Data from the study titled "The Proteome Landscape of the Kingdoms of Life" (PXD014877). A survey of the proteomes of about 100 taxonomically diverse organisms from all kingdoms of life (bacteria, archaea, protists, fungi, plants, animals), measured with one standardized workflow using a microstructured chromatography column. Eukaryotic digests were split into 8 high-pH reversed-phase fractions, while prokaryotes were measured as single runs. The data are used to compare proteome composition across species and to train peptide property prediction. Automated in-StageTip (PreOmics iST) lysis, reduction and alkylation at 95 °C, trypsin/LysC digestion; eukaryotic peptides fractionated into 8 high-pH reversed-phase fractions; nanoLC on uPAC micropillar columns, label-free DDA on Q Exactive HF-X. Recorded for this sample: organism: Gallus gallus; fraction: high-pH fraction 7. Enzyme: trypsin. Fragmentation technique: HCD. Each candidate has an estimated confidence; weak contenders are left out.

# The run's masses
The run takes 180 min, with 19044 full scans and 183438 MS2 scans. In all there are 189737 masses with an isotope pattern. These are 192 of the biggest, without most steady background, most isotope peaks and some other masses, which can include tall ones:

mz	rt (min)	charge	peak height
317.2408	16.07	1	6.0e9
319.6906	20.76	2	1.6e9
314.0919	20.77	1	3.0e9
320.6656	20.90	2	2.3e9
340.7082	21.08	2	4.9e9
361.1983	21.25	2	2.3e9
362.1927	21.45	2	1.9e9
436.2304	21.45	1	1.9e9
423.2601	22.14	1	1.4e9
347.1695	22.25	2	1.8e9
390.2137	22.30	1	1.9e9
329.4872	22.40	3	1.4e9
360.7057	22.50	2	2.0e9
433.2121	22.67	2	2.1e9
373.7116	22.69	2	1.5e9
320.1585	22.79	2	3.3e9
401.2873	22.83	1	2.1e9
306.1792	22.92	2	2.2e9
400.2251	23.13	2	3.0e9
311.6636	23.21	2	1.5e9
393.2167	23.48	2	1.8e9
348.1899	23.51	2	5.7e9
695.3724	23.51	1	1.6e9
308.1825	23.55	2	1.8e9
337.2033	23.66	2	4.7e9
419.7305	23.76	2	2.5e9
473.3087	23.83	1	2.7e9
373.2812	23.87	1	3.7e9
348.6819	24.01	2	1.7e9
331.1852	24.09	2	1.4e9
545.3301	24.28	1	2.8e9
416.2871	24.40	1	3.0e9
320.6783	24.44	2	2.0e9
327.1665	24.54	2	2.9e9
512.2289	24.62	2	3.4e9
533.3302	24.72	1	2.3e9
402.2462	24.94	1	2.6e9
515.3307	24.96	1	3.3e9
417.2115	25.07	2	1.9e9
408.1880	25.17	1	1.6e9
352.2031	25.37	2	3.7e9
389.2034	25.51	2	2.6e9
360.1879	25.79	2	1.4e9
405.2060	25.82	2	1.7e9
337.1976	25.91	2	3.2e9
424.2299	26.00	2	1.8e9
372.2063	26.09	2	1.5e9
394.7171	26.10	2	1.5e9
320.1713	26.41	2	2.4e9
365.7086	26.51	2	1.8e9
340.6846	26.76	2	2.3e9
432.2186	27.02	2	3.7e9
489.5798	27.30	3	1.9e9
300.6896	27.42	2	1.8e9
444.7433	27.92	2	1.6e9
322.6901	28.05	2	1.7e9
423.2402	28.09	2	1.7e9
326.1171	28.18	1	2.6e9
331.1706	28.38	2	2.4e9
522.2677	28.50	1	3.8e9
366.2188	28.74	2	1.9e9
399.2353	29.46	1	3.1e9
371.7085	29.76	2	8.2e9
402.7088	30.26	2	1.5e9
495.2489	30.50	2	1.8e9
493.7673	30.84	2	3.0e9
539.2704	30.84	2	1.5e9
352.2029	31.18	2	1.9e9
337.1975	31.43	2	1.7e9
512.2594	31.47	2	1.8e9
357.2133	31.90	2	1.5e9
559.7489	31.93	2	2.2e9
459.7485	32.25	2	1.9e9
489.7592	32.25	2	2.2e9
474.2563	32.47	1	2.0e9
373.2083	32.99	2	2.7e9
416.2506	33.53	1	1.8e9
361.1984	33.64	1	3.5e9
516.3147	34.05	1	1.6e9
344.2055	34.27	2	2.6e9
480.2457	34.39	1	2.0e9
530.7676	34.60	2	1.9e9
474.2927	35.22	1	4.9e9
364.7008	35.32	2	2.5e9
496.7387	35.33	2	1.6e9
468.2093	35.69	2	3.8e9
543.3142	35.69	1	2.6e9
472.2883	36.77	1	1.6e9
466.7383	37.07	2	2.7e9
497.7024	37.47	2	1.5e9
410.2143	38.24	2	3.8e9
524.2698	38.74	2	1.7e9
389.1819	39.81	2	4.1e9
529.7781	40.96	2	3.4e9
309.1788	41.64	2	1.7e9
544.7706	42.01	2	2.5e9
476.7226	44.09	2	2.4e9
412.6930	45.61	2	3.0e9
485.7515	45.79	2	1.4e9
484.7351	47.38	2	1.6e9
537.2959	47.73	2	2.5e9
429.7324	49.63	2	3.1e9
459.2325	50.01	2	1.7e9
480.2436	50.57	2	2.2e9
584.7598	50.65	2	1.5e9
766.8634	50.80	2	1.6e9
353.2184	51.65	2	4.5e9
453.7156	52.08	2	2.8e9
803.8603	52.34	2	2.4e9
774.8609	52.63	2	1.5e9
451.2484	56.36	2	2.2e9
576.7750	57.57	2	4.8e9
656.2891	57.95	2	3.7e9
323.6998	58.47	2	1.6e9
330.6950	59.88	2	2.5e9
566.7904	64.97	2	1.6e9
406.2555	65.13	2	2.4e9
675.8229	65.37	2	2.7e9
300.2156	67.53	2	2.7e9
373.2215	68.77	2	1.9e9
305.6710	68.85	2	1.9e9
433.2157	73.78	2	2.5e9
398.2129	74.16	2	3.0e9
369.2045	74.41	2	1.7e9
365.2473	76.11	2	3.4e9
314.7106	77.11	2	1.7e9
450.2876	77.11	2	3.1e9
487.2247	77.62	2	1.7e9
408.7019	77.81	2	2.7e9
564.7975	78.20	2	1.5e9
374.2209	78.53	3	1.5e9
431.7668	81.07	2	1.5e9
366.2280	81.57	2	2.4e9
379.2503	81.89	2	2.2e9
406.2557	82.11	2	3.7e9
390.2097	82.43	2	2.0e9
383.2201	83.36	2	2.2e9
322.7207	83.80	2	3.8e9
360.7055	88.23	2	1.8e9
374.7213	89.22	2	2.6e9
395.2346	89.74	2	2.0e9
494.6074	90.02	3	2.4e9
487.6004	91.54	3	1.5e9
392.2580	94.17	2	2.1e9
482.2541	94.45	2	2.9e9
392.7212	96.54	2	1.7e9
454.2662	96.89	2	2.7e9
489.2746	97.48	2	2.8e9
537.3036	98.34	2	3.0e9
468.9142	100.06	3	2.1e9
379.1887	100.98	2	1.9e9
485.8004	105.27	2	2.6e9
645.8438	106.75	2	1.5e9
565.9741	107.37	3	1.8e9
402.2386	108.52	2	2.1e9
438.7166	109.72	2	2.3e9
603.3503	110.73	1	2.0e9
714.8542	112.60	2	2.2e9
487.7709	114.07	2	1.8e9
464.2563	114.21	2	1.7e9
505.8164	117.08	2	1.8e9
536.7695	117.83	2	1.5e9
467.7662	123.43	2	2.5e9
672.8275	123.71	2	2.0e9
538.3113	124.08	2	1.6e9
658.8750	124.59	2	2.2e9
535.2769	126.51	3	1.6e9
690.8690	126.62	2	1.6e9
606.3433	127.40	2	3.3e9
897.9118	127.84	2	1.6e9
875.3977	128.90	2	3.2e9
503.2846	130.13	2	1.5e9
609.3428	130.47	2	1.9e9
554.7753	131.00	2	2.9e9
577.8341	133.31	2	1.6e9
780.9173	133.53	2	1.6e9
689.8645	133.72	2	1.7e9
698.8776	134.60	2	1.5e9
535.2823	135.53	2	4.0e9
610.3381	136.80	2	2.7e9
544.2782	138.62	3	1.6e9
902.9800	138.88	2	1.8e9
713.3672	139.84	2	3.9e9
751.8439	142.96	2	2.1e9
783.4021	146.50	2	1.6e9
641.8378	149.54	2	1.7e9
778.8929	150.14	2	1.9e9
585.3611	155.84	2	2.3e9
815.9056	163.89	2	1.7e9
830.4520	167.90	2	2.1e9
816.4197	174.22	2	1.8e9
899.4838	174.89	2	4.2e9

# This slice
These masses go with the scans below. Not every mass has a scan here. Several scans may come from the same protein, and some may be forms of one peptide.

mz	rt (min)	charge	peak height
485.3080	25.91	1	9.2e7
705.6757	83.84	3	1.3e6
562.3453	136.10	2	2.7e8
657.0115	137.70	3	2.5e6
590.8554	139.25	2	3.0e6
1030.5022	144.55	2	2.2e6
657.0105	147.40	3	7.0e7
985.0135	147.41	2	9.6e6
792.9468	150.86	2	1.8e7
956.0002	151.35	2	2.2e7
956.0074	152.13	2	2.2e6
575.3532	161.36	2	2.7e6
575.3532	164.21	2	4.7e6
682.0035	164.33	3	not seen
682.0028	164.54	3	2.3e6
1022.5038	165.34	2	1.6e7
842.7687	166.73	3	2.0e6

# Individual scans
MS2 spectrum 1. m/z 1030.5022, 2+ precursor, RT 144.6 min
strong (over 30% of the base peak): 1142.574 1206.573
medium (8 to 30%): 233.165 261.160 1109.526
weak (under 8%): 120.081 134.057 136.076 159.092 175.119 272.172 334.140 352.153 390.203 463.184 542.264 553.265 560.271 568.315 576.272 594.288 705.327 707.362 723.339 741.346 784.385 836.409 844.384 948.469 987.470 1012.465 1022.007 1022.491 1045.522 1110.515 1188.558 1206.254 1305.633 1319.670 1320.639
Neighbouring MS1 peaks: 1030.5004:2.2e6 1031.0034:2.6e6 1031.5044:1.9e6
Fragment ions: 1012.465 y8+; 1109.526 y9+ +P; 1206.573 y10+ +P; 1319.670 y11+ +I; 261.160 b2+ +FL; 390.203 b3+ +E; 741.346 b6+ +STY; 948.469 y8-CH4SO+; 1045.522 y9-CH4SO+; 1142.574 y10-CH4SO+; 1188.558 y10-H2O+; 560.271 b5-H2O+; 723.339 b6-H2O+; 233.165 a2+; 334.140 int STY-H2O; 352.153 int STY; 568.315 int PPPYI; 120.081 imm F; 136.076 imm Y
Peptide call: FLESTYIPPPYISEM[Oxidation]EK (90%)
From: Nucleoporin 210 (NUP210, A0A8V1A6M1)

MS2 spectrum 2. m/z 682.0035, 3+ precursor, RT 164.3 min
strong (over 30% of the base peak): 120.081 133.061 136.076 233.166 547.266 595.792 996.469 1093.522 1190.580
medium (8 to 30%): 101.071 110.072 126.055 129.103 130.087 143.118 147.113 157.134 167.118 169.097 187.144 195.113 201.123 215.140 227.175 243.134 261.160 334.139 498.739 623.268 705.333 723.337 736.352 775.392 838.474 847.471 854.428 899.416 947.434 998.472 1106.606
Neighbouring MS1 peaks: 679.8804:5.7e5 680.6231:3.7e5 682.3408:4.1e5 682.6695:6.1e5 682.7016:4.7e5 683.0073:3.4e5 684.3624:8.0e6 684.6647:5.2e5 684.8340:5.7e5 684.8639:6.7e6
Relative to scan 1, the neutral mass is about 16.00 Da lighter. The peaks in common include that scan's b2+. Moved by the same mass: that scan's y8+ to 996.469, y9+ to 1093.522, y10+ to 1190.580.
Fragment ions: 147.113 y1+ +K; 623.268 y5+; 736.352 y6+ +I; 899.416 y7+ +Y; 996.469 y8+ +P; 498.739 y8++; 1093.522 y9+ +P; 547.266 y9++; 1190.580 y10+ +P; 595.792 y10++; 261.160 b2+ +FL; 854.428 b7+; 129.103 y1-H2O+; 130.087 y1-NH3+; 775.392 y13-H2O++; 723.337 b6-H2O+; 233.166 a2+; 167.118 int PP-CO; 195.113 int PP; 201.123 int IS; 215.140 int LE-CO; 243.134 int LE; 120.081 imm F; 136.076 imm Y
Peptide call: FLESTYIPPPYISEMEK (99%)
From: Nucleoporin 210 (NUP210, A0A8V1A6M1)

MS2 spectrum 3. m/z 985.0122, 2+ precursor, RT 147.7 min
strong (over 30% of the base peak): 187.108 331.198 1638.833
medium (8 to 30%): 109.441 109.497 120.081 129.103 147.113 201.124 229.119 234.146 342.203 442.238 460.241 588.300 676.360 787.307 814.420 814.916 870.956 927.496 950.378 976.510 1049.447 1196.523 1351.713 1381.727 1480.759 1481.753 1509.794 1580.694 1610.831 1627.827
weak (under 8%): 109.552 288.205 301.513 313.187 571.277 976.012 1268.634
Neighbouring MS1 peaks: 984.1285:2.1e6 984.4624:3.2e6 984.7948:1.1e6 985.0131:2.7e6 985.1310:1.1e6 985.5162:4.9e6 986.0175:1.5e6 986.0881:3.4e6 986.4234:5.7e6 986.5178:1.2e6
Fragment ions: 147.113 y1+ +K; 234.146 y2+ +S; 331.198 y3+ +P; 460.241 y4+ +E; 588.300 y5+ +Q; 1351.713 y12+; 676.360 y12++; 1480.759 y13+ +E; 1627.827 y14+ +F; 814.420 y14++; 870.956 y15++ +L; 927.496 y16++ +I; 229.119 b2+ +DI; 342.203 b3+ +L; 1268.634 b11+; 1381.727 b12+ +I; 1509.794 b13+ +Q; 1638.833 b14+ +E; 129.103 y1-H2O+; 313.187 y3-H2O+; 571.277 y5-NH3+; 201.124 a2+; 1610.831 a14+; 976.012 precursor-H2O++; 976.510 precursor-NH3++; 120.081 imm F; 814.916 y14++ 13C; 1481.753 y13+ 13C
Peptide call: DILFEGGPRPWIQEPSK (99%)
From: Nucleoporin 210 (NUP210, A0A8V1A6M1)

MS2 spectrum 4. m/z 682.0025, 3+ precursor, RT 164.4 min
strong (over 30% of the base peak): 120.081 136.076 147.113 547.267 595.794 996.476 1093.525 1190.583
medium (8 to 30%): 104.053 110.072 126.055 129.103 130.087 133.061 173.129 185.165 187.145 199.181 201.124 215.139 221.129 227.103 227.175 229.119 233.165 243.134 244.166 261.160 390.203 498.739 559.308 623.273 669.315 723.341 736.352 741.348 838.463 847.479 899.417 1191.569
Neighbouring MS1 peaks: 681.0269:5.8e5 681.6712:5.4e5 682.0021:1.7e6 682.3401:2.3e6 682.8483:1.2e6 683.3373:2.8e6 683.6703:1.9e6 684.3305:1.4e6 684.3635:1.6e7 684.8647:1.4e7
Same precursor as scan 2 and at about the same time. The peaks in common include scan 2's y6+, y7+, y8+, y8++, y9+, y9++, y10+ and y10++.
Fragment ions: 147.113 y1+ +K; 623.273 y5+; 736.352 y6+ +I; 899.417 y7+ +Y; 996.476 y8+ +P; 498.739 y8++; 1093.525 y9+ +P; 547.267 y9++; 1190.583 y10+ +P; 595.794 y10++; 261.160 b2+ +FL; 390.203 b3+ +E; 741.348 b6+ +STY; 129.103 y1-H2O+; 130.087 y1-NH3+; 723.341 b6-H2O+; 233.165 a2+; 173.129 int IS-CO; 201.124 int IS; 215.139 int LE-CO; 243.134 int LE; 104.053 imm M; 120.081 imm F; 136.076 imm Y
Peptide call: FLESTYIPPPYISEMEK (99%)
From: Nucleoporin 210 (NUP210, A0A8V1A6M1)

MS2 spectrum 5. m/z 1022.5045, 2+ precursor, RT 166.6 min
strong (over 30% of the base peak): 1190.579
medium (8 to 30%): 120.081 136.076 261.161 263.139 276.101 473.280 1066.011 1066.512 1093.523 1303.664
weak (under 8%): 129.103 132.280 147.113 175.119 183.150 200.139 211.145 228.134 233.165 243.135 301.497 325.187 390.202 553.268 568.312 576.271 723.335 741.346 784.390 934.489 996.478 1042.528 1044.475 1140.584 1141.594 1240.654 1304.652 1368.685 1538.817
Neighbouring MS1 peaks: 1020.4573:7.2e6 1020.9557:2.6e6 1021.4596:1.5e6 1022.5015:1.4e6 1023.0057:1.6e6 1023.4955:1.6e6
Same neutral mass as scan 2, in a different charge state, but 2 min later. Shared peaks include scan 2's b2+, y1+, y8+, y9+ and y10+.
Fragment ions: 147.113 y1+ +K; 996.478 y8+; 1093.523 y9+ +P; 1190.579 y10+ +P; 1303.664 y11+ +I; 784.390 y13++ +TY; 261.161 b2+ +FL; 390.202 b3+ +E; 741.346 b6+ +STY; 129.103 y1-H2O+; 723.335 b6-H2O+; 233.165 a2+; 183.150 int IP-CO; 211.145 int IP; 243.135 int LE; 568.312 int PPPYI; 120.081 imm F; 136.076 imm Y
Peptide call: FLESTYIPPPYISEMEK (99%)
From: Nucleoporin 210 (NUP210, A0A8V1A6M1)

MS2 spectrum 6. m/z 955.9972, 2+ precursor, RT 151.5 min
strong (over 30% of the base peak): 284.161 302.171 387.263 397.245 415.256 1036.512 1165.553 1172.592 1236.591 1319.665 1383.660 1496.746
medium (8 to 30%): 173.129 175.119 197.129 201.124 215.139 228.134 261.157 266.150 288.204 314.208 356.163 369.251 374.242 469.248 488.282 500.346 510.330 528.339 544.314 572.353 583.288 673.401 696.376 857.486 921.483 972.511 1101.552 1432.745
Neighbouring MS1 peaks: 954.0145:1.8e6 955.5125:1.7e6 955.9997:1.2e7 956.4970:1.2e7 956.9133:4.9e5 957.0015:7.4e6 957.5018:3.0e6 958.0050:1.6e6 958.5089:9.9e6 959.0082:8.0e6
Fragment ions: 175.119 y1+ +R; 288.204 y2+ +L; 572.353 y5+ +GQV; 673.401 y6+ +T; 921.483 y8+ +TM[Oxidation]; 1036.512 y9+ +D; 1165.553 y10+ +E; 1236.591 y11+ +A; 1383.660 y12+ +F; 1496.746 y13+ +I; 215.139 b2+ +LT; 302.171 b3+ +S; 415.256 b4+ +I; 528.339 b5+ +I; 1101.552 y10-CH4SO+; 1172.592 y11-CH4SO+; 1319.665 y12-CH4SO+; 1432.745 y13-CH4SO+; 197.129 b2-H2O+; 284.161 b3-H2O+; 397.245 b4-H2O+; 510.330 b5-H2O+; 857.486 b8-H2O+; 972.511 b9-H2O+; 387.263 a4+; 500.346 a5+; 173.129 int SI-CO; 201.124 int SI; 228.134 int QV; 314.208 int SII; 374.242 int IIF
Peptide call: LTSIIFAEDTM[Oxidation]TGQVLR (99%)
From: Nucleoporin 210 (NUP210, A0A8V1A6M1)

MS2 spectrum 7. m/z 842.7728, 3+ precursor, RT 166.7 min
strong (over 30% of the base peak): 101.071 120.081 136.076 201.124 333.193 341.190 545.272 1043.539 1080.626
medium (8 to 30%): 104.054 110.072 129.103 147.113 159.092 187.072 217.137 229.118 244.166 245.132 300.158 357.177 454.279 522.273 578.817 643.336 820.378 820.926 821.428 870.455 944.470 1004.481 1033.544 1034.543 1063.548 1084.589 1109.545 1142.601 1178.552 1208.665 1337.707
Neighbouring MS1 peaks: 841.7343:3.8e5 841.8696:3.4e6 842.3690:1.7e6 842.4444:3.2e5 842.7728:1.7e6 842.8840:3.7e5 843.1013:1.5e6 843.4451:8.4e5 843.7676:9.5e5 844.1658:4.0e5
Fragment ions: 147.113 y1+ +K; 341.190 y3+ +GH; 454.279 y4+ +L; 1080.626 y10+; 1208.665 y11+ +Q; 1337.707 y12+ +Q[Deamidated]; 820.926 y15++ +TAM; 870.455 y16++ +V; 229.118 b2+ +LD; 357.177 b3+ +Q; 129.103 y1-H2O+; 201.124 a2+; 101.071 imm Q; 104.054 imm M; 110.072 imm H; 821.428 y15++ 13C
Peptide call: LDQETSIVTAMQ[Deamidated]QGQTNLILGHK (60%); or LDQETSIVTAMQQGQTNLILGHK selected as M+1 (20%); or LDQETSIVTAMQQ[Deamidated]GQTNLILGHK (5%)
From: Nucleoporin 210 (NUP210, A0A8V1A6M1)

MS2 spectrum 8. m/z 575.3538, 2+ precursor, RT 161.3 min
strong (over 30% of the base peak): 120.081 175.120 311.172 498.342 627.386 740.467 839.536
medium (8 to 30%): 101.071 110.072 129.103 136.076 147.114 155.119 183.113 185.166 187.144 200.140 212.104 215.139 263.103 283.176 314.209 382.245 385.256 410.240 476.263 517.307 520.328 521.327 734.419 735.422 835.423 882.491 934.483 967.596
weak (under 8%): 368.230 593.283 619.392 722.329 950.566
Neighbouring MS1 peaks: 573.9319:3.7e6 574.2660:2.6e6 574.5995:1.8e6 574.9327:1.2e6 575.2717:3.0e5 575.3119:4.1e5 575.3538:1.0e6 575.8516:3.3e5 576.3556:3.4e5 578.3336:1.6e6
Fragment ions: 175.120 y1+ +R; 385.256 y3+ +PL; 498.342 y4+ +L; 627.386 y5+ +E; 740.467 y6+ +L; 839.536 y7+ +V; 967.596 y8+ +Q; 183.113 b2+ +[Delta:H(2)C(2)]-VG; 311.172 b3+ +Q; 410.240 b4+ +V; 368.230 y3-NH3+; 950.566 y8-NH3+; 155.119 a2+; 283.176 a3+; 382.245 a4+; 101.071 imm Q
Peptide call: [Delta:H(2)C(2)]-VGQVLELPLR (85%)
From: Nucleoporin 210 (NUP210, A0A8V1A6M1)

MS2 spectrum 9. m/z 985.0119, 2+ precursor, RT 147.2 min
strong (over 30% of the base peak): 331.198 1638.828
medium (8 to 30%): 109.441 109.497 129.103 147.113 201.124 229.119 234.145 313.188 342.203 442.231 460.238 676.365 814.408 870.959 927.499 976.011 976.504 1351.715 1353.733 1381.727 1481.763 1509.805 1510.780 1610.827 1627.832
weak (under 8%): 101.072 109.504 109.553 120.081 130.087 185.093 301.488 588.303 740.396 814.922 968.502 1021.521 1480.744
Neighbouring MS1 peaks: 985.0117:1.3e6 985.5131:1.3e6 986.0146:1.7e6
The same precursor as scan 3. Shared peaks include that scan's y5+, y12+, y12++, y13+, y14+, y14++, y15++ and y16++.
Fragment ions: 147.113 y1+ +K; 234.145 y2+ +S; 331.198 y3+ +P; 460.238 y4+ +E; 588.303 y5+ +Q; 1351.715 y12+; 676.365 y12++; 1480.744 y13+ +E; 1627.832 y14+ +F; 814.408 y14++; 870.959 y15++ +L; 927.499 y16++ +I; 229.119 b2+ +DI; 342.203 b3+ +L; 1381.727 b12+; 1638.828 b14+ +QE; 129.103 y1-H2O+; 130.087 y1-NH3+; 313.188 y3-H2O+; 442.231 y4-H2O+; 201.124 a2+; 1353.733 a12+; 1610.827 a14+; 976.011 precursor-H2O++; 976.504 precursor-NH3++; 185.093 int PS; 101.072 imm Q; 120.081 imm F
Peptide call: DILFEGGPRPWIQEPSK (99%)
From: Nucleoporin 210 (NUP210, A0A8V1A6M1)

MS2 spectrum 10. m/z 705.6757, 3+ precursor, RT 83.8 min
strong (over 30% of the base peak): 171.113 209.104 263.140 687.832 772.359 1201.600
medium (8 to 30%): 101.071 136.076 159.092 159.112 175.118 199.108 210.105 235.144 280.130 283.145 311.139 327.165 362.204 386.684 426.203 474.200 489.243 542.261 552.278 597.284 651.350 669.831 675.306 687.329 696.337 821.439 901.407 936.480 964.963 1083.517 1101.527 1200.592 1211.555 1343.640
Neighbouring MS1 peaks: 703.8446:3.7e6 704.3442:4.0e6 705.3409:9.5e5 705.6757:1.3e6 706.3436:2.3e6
Fragment ions: 175.118 y1+ +R; 489.243 y4+ +QGE; 675.306 y6+ +AD; 772.359 y7+ +P; 386.684 y7++; 901.407 y8+ +E; 964.963 y18++; 1101.527 b10+; 1343.640 b12+ +IE; 1083.517 b10-H2O+; 542.261 b10-H2O++; 101.071 imm Q; 159.092 imm W
Peptide call: WSSTRPEVASIEPADQGER (90%)
From: Nucleoporin 210 (NUP210, A0A8V1A6M1)

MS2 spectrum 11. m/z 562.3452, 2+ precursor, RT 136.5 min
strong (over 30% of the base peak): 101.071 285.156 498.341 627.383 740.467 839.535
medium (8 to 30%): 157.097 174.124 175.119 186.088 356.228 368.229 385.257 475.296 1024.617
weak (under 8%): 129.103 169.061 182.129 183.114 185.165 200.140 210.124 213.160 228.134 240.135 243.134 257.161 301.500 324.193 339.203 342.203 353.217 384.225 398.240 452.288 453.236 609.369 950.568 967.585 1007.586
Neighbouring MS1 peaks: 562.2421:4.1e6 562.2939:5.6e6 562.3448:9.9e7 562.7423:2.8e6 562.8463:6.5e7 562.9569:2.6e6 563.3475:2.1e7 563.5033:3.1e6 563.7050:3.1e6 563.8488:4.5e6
Compared with scan 8, this peptide measures about 26.02 Da lighter. Recurring here: that scan's y1+, y3+, y4+, y5+, y6+ and y7+. Moved by the same mass: scan 8's b2+ to 157.097, b3+ to 285.156, b4+ to 384.225.
Fragment ions: 175.119 y1+ +R; 385.257 y3+ +PL; 498.341 y4+ +L; 627.383 y5+ +E; 740.467 y6+ +L; 839.535 y7+ +V; 1024.617 y9+ +GQ; 157.097 b2+ +VG; 285.156 b3+ +Q; 384.225 b4+ +V; 368.229 y3-NH3+; 609.369 y5-H2O+; 950.568 y8-NH3+; 475.296 y8-H2O++; 1007.586 y9-NH3+; 129.103 a2+; 257.161 a3+; 356.228 a4+; 185.165 int VL-CO; 186.088 int GQ; 200.140 int QV-CO; 213.160 int VL; 228.134 int QV; 243.134 int LE; 324.193 int VLE-H2O; 342.203 int VLE; 398.240 int GQVL; 101.071 imm Q
Peptide call: VGQVLELPLR (99%)
From: Nucleoporin 210 (NUP210, A0A8V1A6M1)

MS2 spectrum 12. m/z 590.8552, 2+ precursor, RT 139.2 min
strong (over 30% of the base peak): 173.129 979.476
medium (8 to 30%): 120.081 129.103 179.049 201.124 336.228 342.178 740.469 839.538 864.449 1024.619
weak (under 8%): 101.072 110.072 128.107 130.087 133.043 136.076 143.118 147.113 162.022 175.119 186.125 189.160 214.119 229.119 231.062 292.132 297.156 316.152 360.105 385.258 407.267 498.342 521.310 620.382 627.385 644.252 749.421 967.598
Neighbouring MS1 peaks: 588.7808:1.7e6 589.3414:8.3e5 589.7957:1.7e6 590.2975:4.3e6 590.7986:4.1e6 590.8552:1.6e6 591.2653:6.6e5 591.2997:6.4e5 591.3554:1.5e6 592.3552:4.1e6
Compared with scan 11, this peptide measures about 57.02 Da heavier. The peaks in common include that scan's y1+, y3+, y4+, y5+, y6+, y7+ and y9+. Shifted by that mass: that scan's b2+ to 214.119, b3+ to 342.178.
Fragment ions: 175.119 y1+ +R; 385.258 y3+ +PL; 498.342 y4+ +L; 627.385 y5+ +E; 740.469 y6+ +L; 839.538 y7+ +V; 967.598 y8+ +Q; 1024.619 y9+ +G; 214.119 b2+ +[Carbamidomethyl]-VG; 342.178 b3+ +Q; 129.103 a1+; 186.125 a2+; 101.072 imm Q
Peptide call: [Carbamidomethyl]-VGQVLELPLR (85%)
From: Nucleoporin 210 (NUP210, A0A8V1A6M1)

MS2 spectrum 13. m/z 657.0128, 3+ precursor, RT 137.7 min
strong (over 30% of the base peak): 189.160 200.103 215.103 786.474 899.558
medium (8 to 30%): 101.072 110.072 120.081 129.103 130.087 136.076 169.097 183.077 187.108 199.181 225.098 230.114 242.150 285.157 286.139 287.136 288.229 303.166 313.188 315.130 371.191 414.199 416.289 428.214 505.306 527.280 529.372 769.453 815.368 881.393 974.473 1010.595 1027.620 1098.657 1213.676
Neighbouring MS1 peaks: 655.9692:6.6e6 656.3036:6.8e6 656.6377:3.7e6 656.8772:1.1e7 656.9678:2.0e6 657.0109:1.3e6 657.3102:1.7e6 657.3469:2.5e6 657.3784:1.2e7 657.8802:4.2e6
Fragment ions: 974.473 y8+; 129.103 y1-H2O+; 130.087 y1-NH3+; 199.181 a2+; 101.072 imm Q; 110.072 imm H; 136.076 imm Y
Peptide call: IIQAIDVQNPLHYGEMK (60%)
From: Nucleoporin 210 (NUP210, A0A8V1A6M1), if the peptide is right

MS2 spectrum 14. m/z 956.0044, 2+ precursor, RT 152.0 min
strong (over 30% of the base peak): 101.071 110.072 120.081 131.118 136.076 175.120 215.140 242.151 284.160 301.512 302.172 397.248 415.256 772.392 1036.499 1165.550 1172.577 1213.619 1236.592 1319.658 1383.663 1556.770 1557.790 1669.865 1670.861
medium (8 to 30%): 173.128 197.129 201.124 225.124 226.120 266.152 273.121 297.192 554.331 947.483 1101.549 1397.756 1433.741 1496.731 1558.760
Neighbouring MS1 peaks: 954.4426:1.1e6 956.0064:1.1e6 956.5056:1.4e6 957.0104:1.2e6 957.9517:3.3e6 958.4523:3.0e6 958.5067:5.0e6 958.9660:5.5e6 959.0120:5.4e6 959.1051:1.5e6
The same precursor as scan 6. The peaks in common include scan 6's b3+, b4+, y1+, y9+, y10+, y11+, y12+ and y13+.
Fragment ions: 175.120 y1+ +R; 1036.499 y9+; 1165.550 y10+ +E; 1236.592 y11+ +A; 1383.663 y12+ +F; 1496.731 y13+ +I; 215.140 b2+ +LT; 302.172 b3+ +S; 415.256 b4+ +I; 1101.549 y10-CH4SO+; 1319.658 y12-CH4SO+; 197.129 b2-H2O+; 284.160 b3-H2O+; 397.248 b4-H2O+; 947.483 precursor-NH3++; 173.128 int SI-CO; 201.124 int SI; 101.071 imm Q; 120.081 imm F
Peptide call: LTSIIFAEDTM[Oxidation]TGQVLR (90%)
From: Nucleoporin 210 (NUP210, A0A8V1A6M1)

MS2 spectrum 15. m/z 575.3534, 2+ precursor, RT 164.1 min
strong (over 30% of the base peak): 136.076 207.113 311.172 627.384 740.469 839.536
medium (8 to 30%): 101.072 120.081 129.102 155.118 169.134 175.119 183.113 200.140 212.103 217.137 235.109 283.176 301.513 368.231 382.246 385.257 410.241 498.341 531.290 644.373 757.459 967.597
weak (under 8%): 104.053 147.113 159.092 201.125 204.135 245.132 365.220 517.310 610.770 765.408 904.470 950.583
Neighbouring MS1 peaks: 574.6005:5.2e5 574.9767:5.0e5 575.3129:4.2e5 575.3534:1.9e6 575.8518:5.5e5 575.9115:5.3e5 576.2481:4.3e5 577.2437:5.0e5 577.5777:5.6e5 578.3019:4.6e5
The same precursor as scan 8, but 3 min later. The peaks in common include that scan's b4+, y1+, y3+, y4+, y5+, y6+, y7+ and y8+.
Fragment ions: 175.119 y1+ +R; 385.257 y3+ +PL; 498.341 y4+ +L; 627.384 y5+ +E; 740.469 y6+ +L; 839.536 y7+ +V; 967.597 y8+ +Q; 183.113 b2+ +[Delta:H(2)C(2)]-VG; 311.172 b3+ +Q; 410.241 b4+ +V; 368.231 y3-NH3+; 155.118 a2+; 283.176 a3+; 382.246 a4+; 101.072 imm Q
Peptide call: [Delta:H(2)C(2)]-VGQVLELPLR (90%)
From: Nucleoporin 210 (NUP210, A0A8V1A6M1)

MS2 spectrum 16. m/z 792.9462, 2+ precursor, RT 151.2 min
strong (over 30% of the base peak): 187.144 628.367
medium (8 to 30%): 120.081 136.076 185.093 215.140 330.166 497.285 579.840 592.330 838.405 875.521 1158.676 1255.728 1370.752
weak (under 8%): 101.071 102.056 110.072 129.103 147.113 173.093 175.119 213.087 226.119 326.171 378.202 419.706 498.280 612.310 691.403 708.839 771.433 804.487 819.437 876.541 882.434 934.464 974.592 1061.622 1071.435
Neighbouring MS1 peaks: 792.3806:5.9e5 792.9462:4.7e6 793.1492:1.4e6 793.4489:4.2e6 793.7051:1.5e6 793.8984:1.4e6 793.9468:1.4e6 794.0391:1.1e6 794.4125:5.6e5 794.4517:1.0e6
Fragment ions: 147.113 y1+ +K; 378.202 y4+ +GSS; 592.330 y6+ +TL; 691.403 y7+ +V; 804.487 y8+ +L; 875.521 y9+ +A; 974.592 y10+ +V; 1061.622 y11+ +S; 1158.676 y12+ +P; 579.840 y12++; 1255.728 y13+ +P; 628.367 y13++; 1370.752 y14+ +D; 215.140 b2+ +TI; 330.166 b3+ +D; 129.103 y1-H2O+; 187.144 a2+; 185.093 int PS; 213.087 int DP; 326.171 int IDP
Peptide call: TIDPPSVALVTLGSSK (99%)
From: Nucleoporin 210 (NUP210, A0A8V1A6M1)

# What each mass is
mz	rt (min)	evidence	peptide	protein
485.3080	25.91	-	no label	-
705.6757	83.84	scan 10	WSSTRPEVASIEPADQGER	NUP210
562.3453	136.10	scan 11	VGQVLELPLR	NUP210
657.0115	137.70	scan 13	IIQAIDVQNPLHYGEMK (uncertain)	NUP210, if the peptide is right
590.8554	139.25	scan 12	[Carbamidomethyl]-VGQVLELPLR	NUP210
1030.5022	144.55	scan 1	FLESTYIPPPYISEM[Oxidation]EK	NUP210
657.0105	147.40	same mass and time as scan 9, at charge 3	DILFEGGPRPWIQEPSK	NUP210
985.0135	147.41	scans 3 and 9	DILFEGGPRPWIQEPSK	NUP210
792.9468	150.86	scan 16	TIDPPSVALVTLGSSK	NUP210
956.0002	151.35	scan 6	LTSIIFAEDTM[Oxidation]TGQVLR	NUP210
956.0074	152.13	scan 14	LTSIIFAEDTM[Oxidation]TGQVLR	NUP210
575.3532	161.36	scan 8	[Delta:H(2)C(2)]-VGQVLELPLR	NUP210
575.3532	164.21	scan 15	[Delta:H(2)C(2)]-VGQVLELPLR	NUP210
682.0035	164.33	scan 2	FLESTYIPPPYISEMEK	NUP210
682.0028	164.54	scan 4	FLESTYIPPPYISEMEK	NUP210
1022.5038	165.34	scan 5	FLESTYIPPPYISEMEK	NUP210
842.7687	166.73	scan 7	LDQETSIVTAMQ[Deamidated]QGQTNLILGHK (modification uncertain)	NUP210

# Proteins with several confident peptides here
- Scans 1, 2, 3, 4, 5, 6, 7, 8, 9, 10, 11, 12, 14, 15 and 16: 7 peptides of Nucleoporin 210 (NUP210, A0A8V1A6M1). These scans cover residues 52-70, 88-104, 178-194, 299-321, 545-554 and 641-673 of its 1928 residues. Scan 13 may belong here too.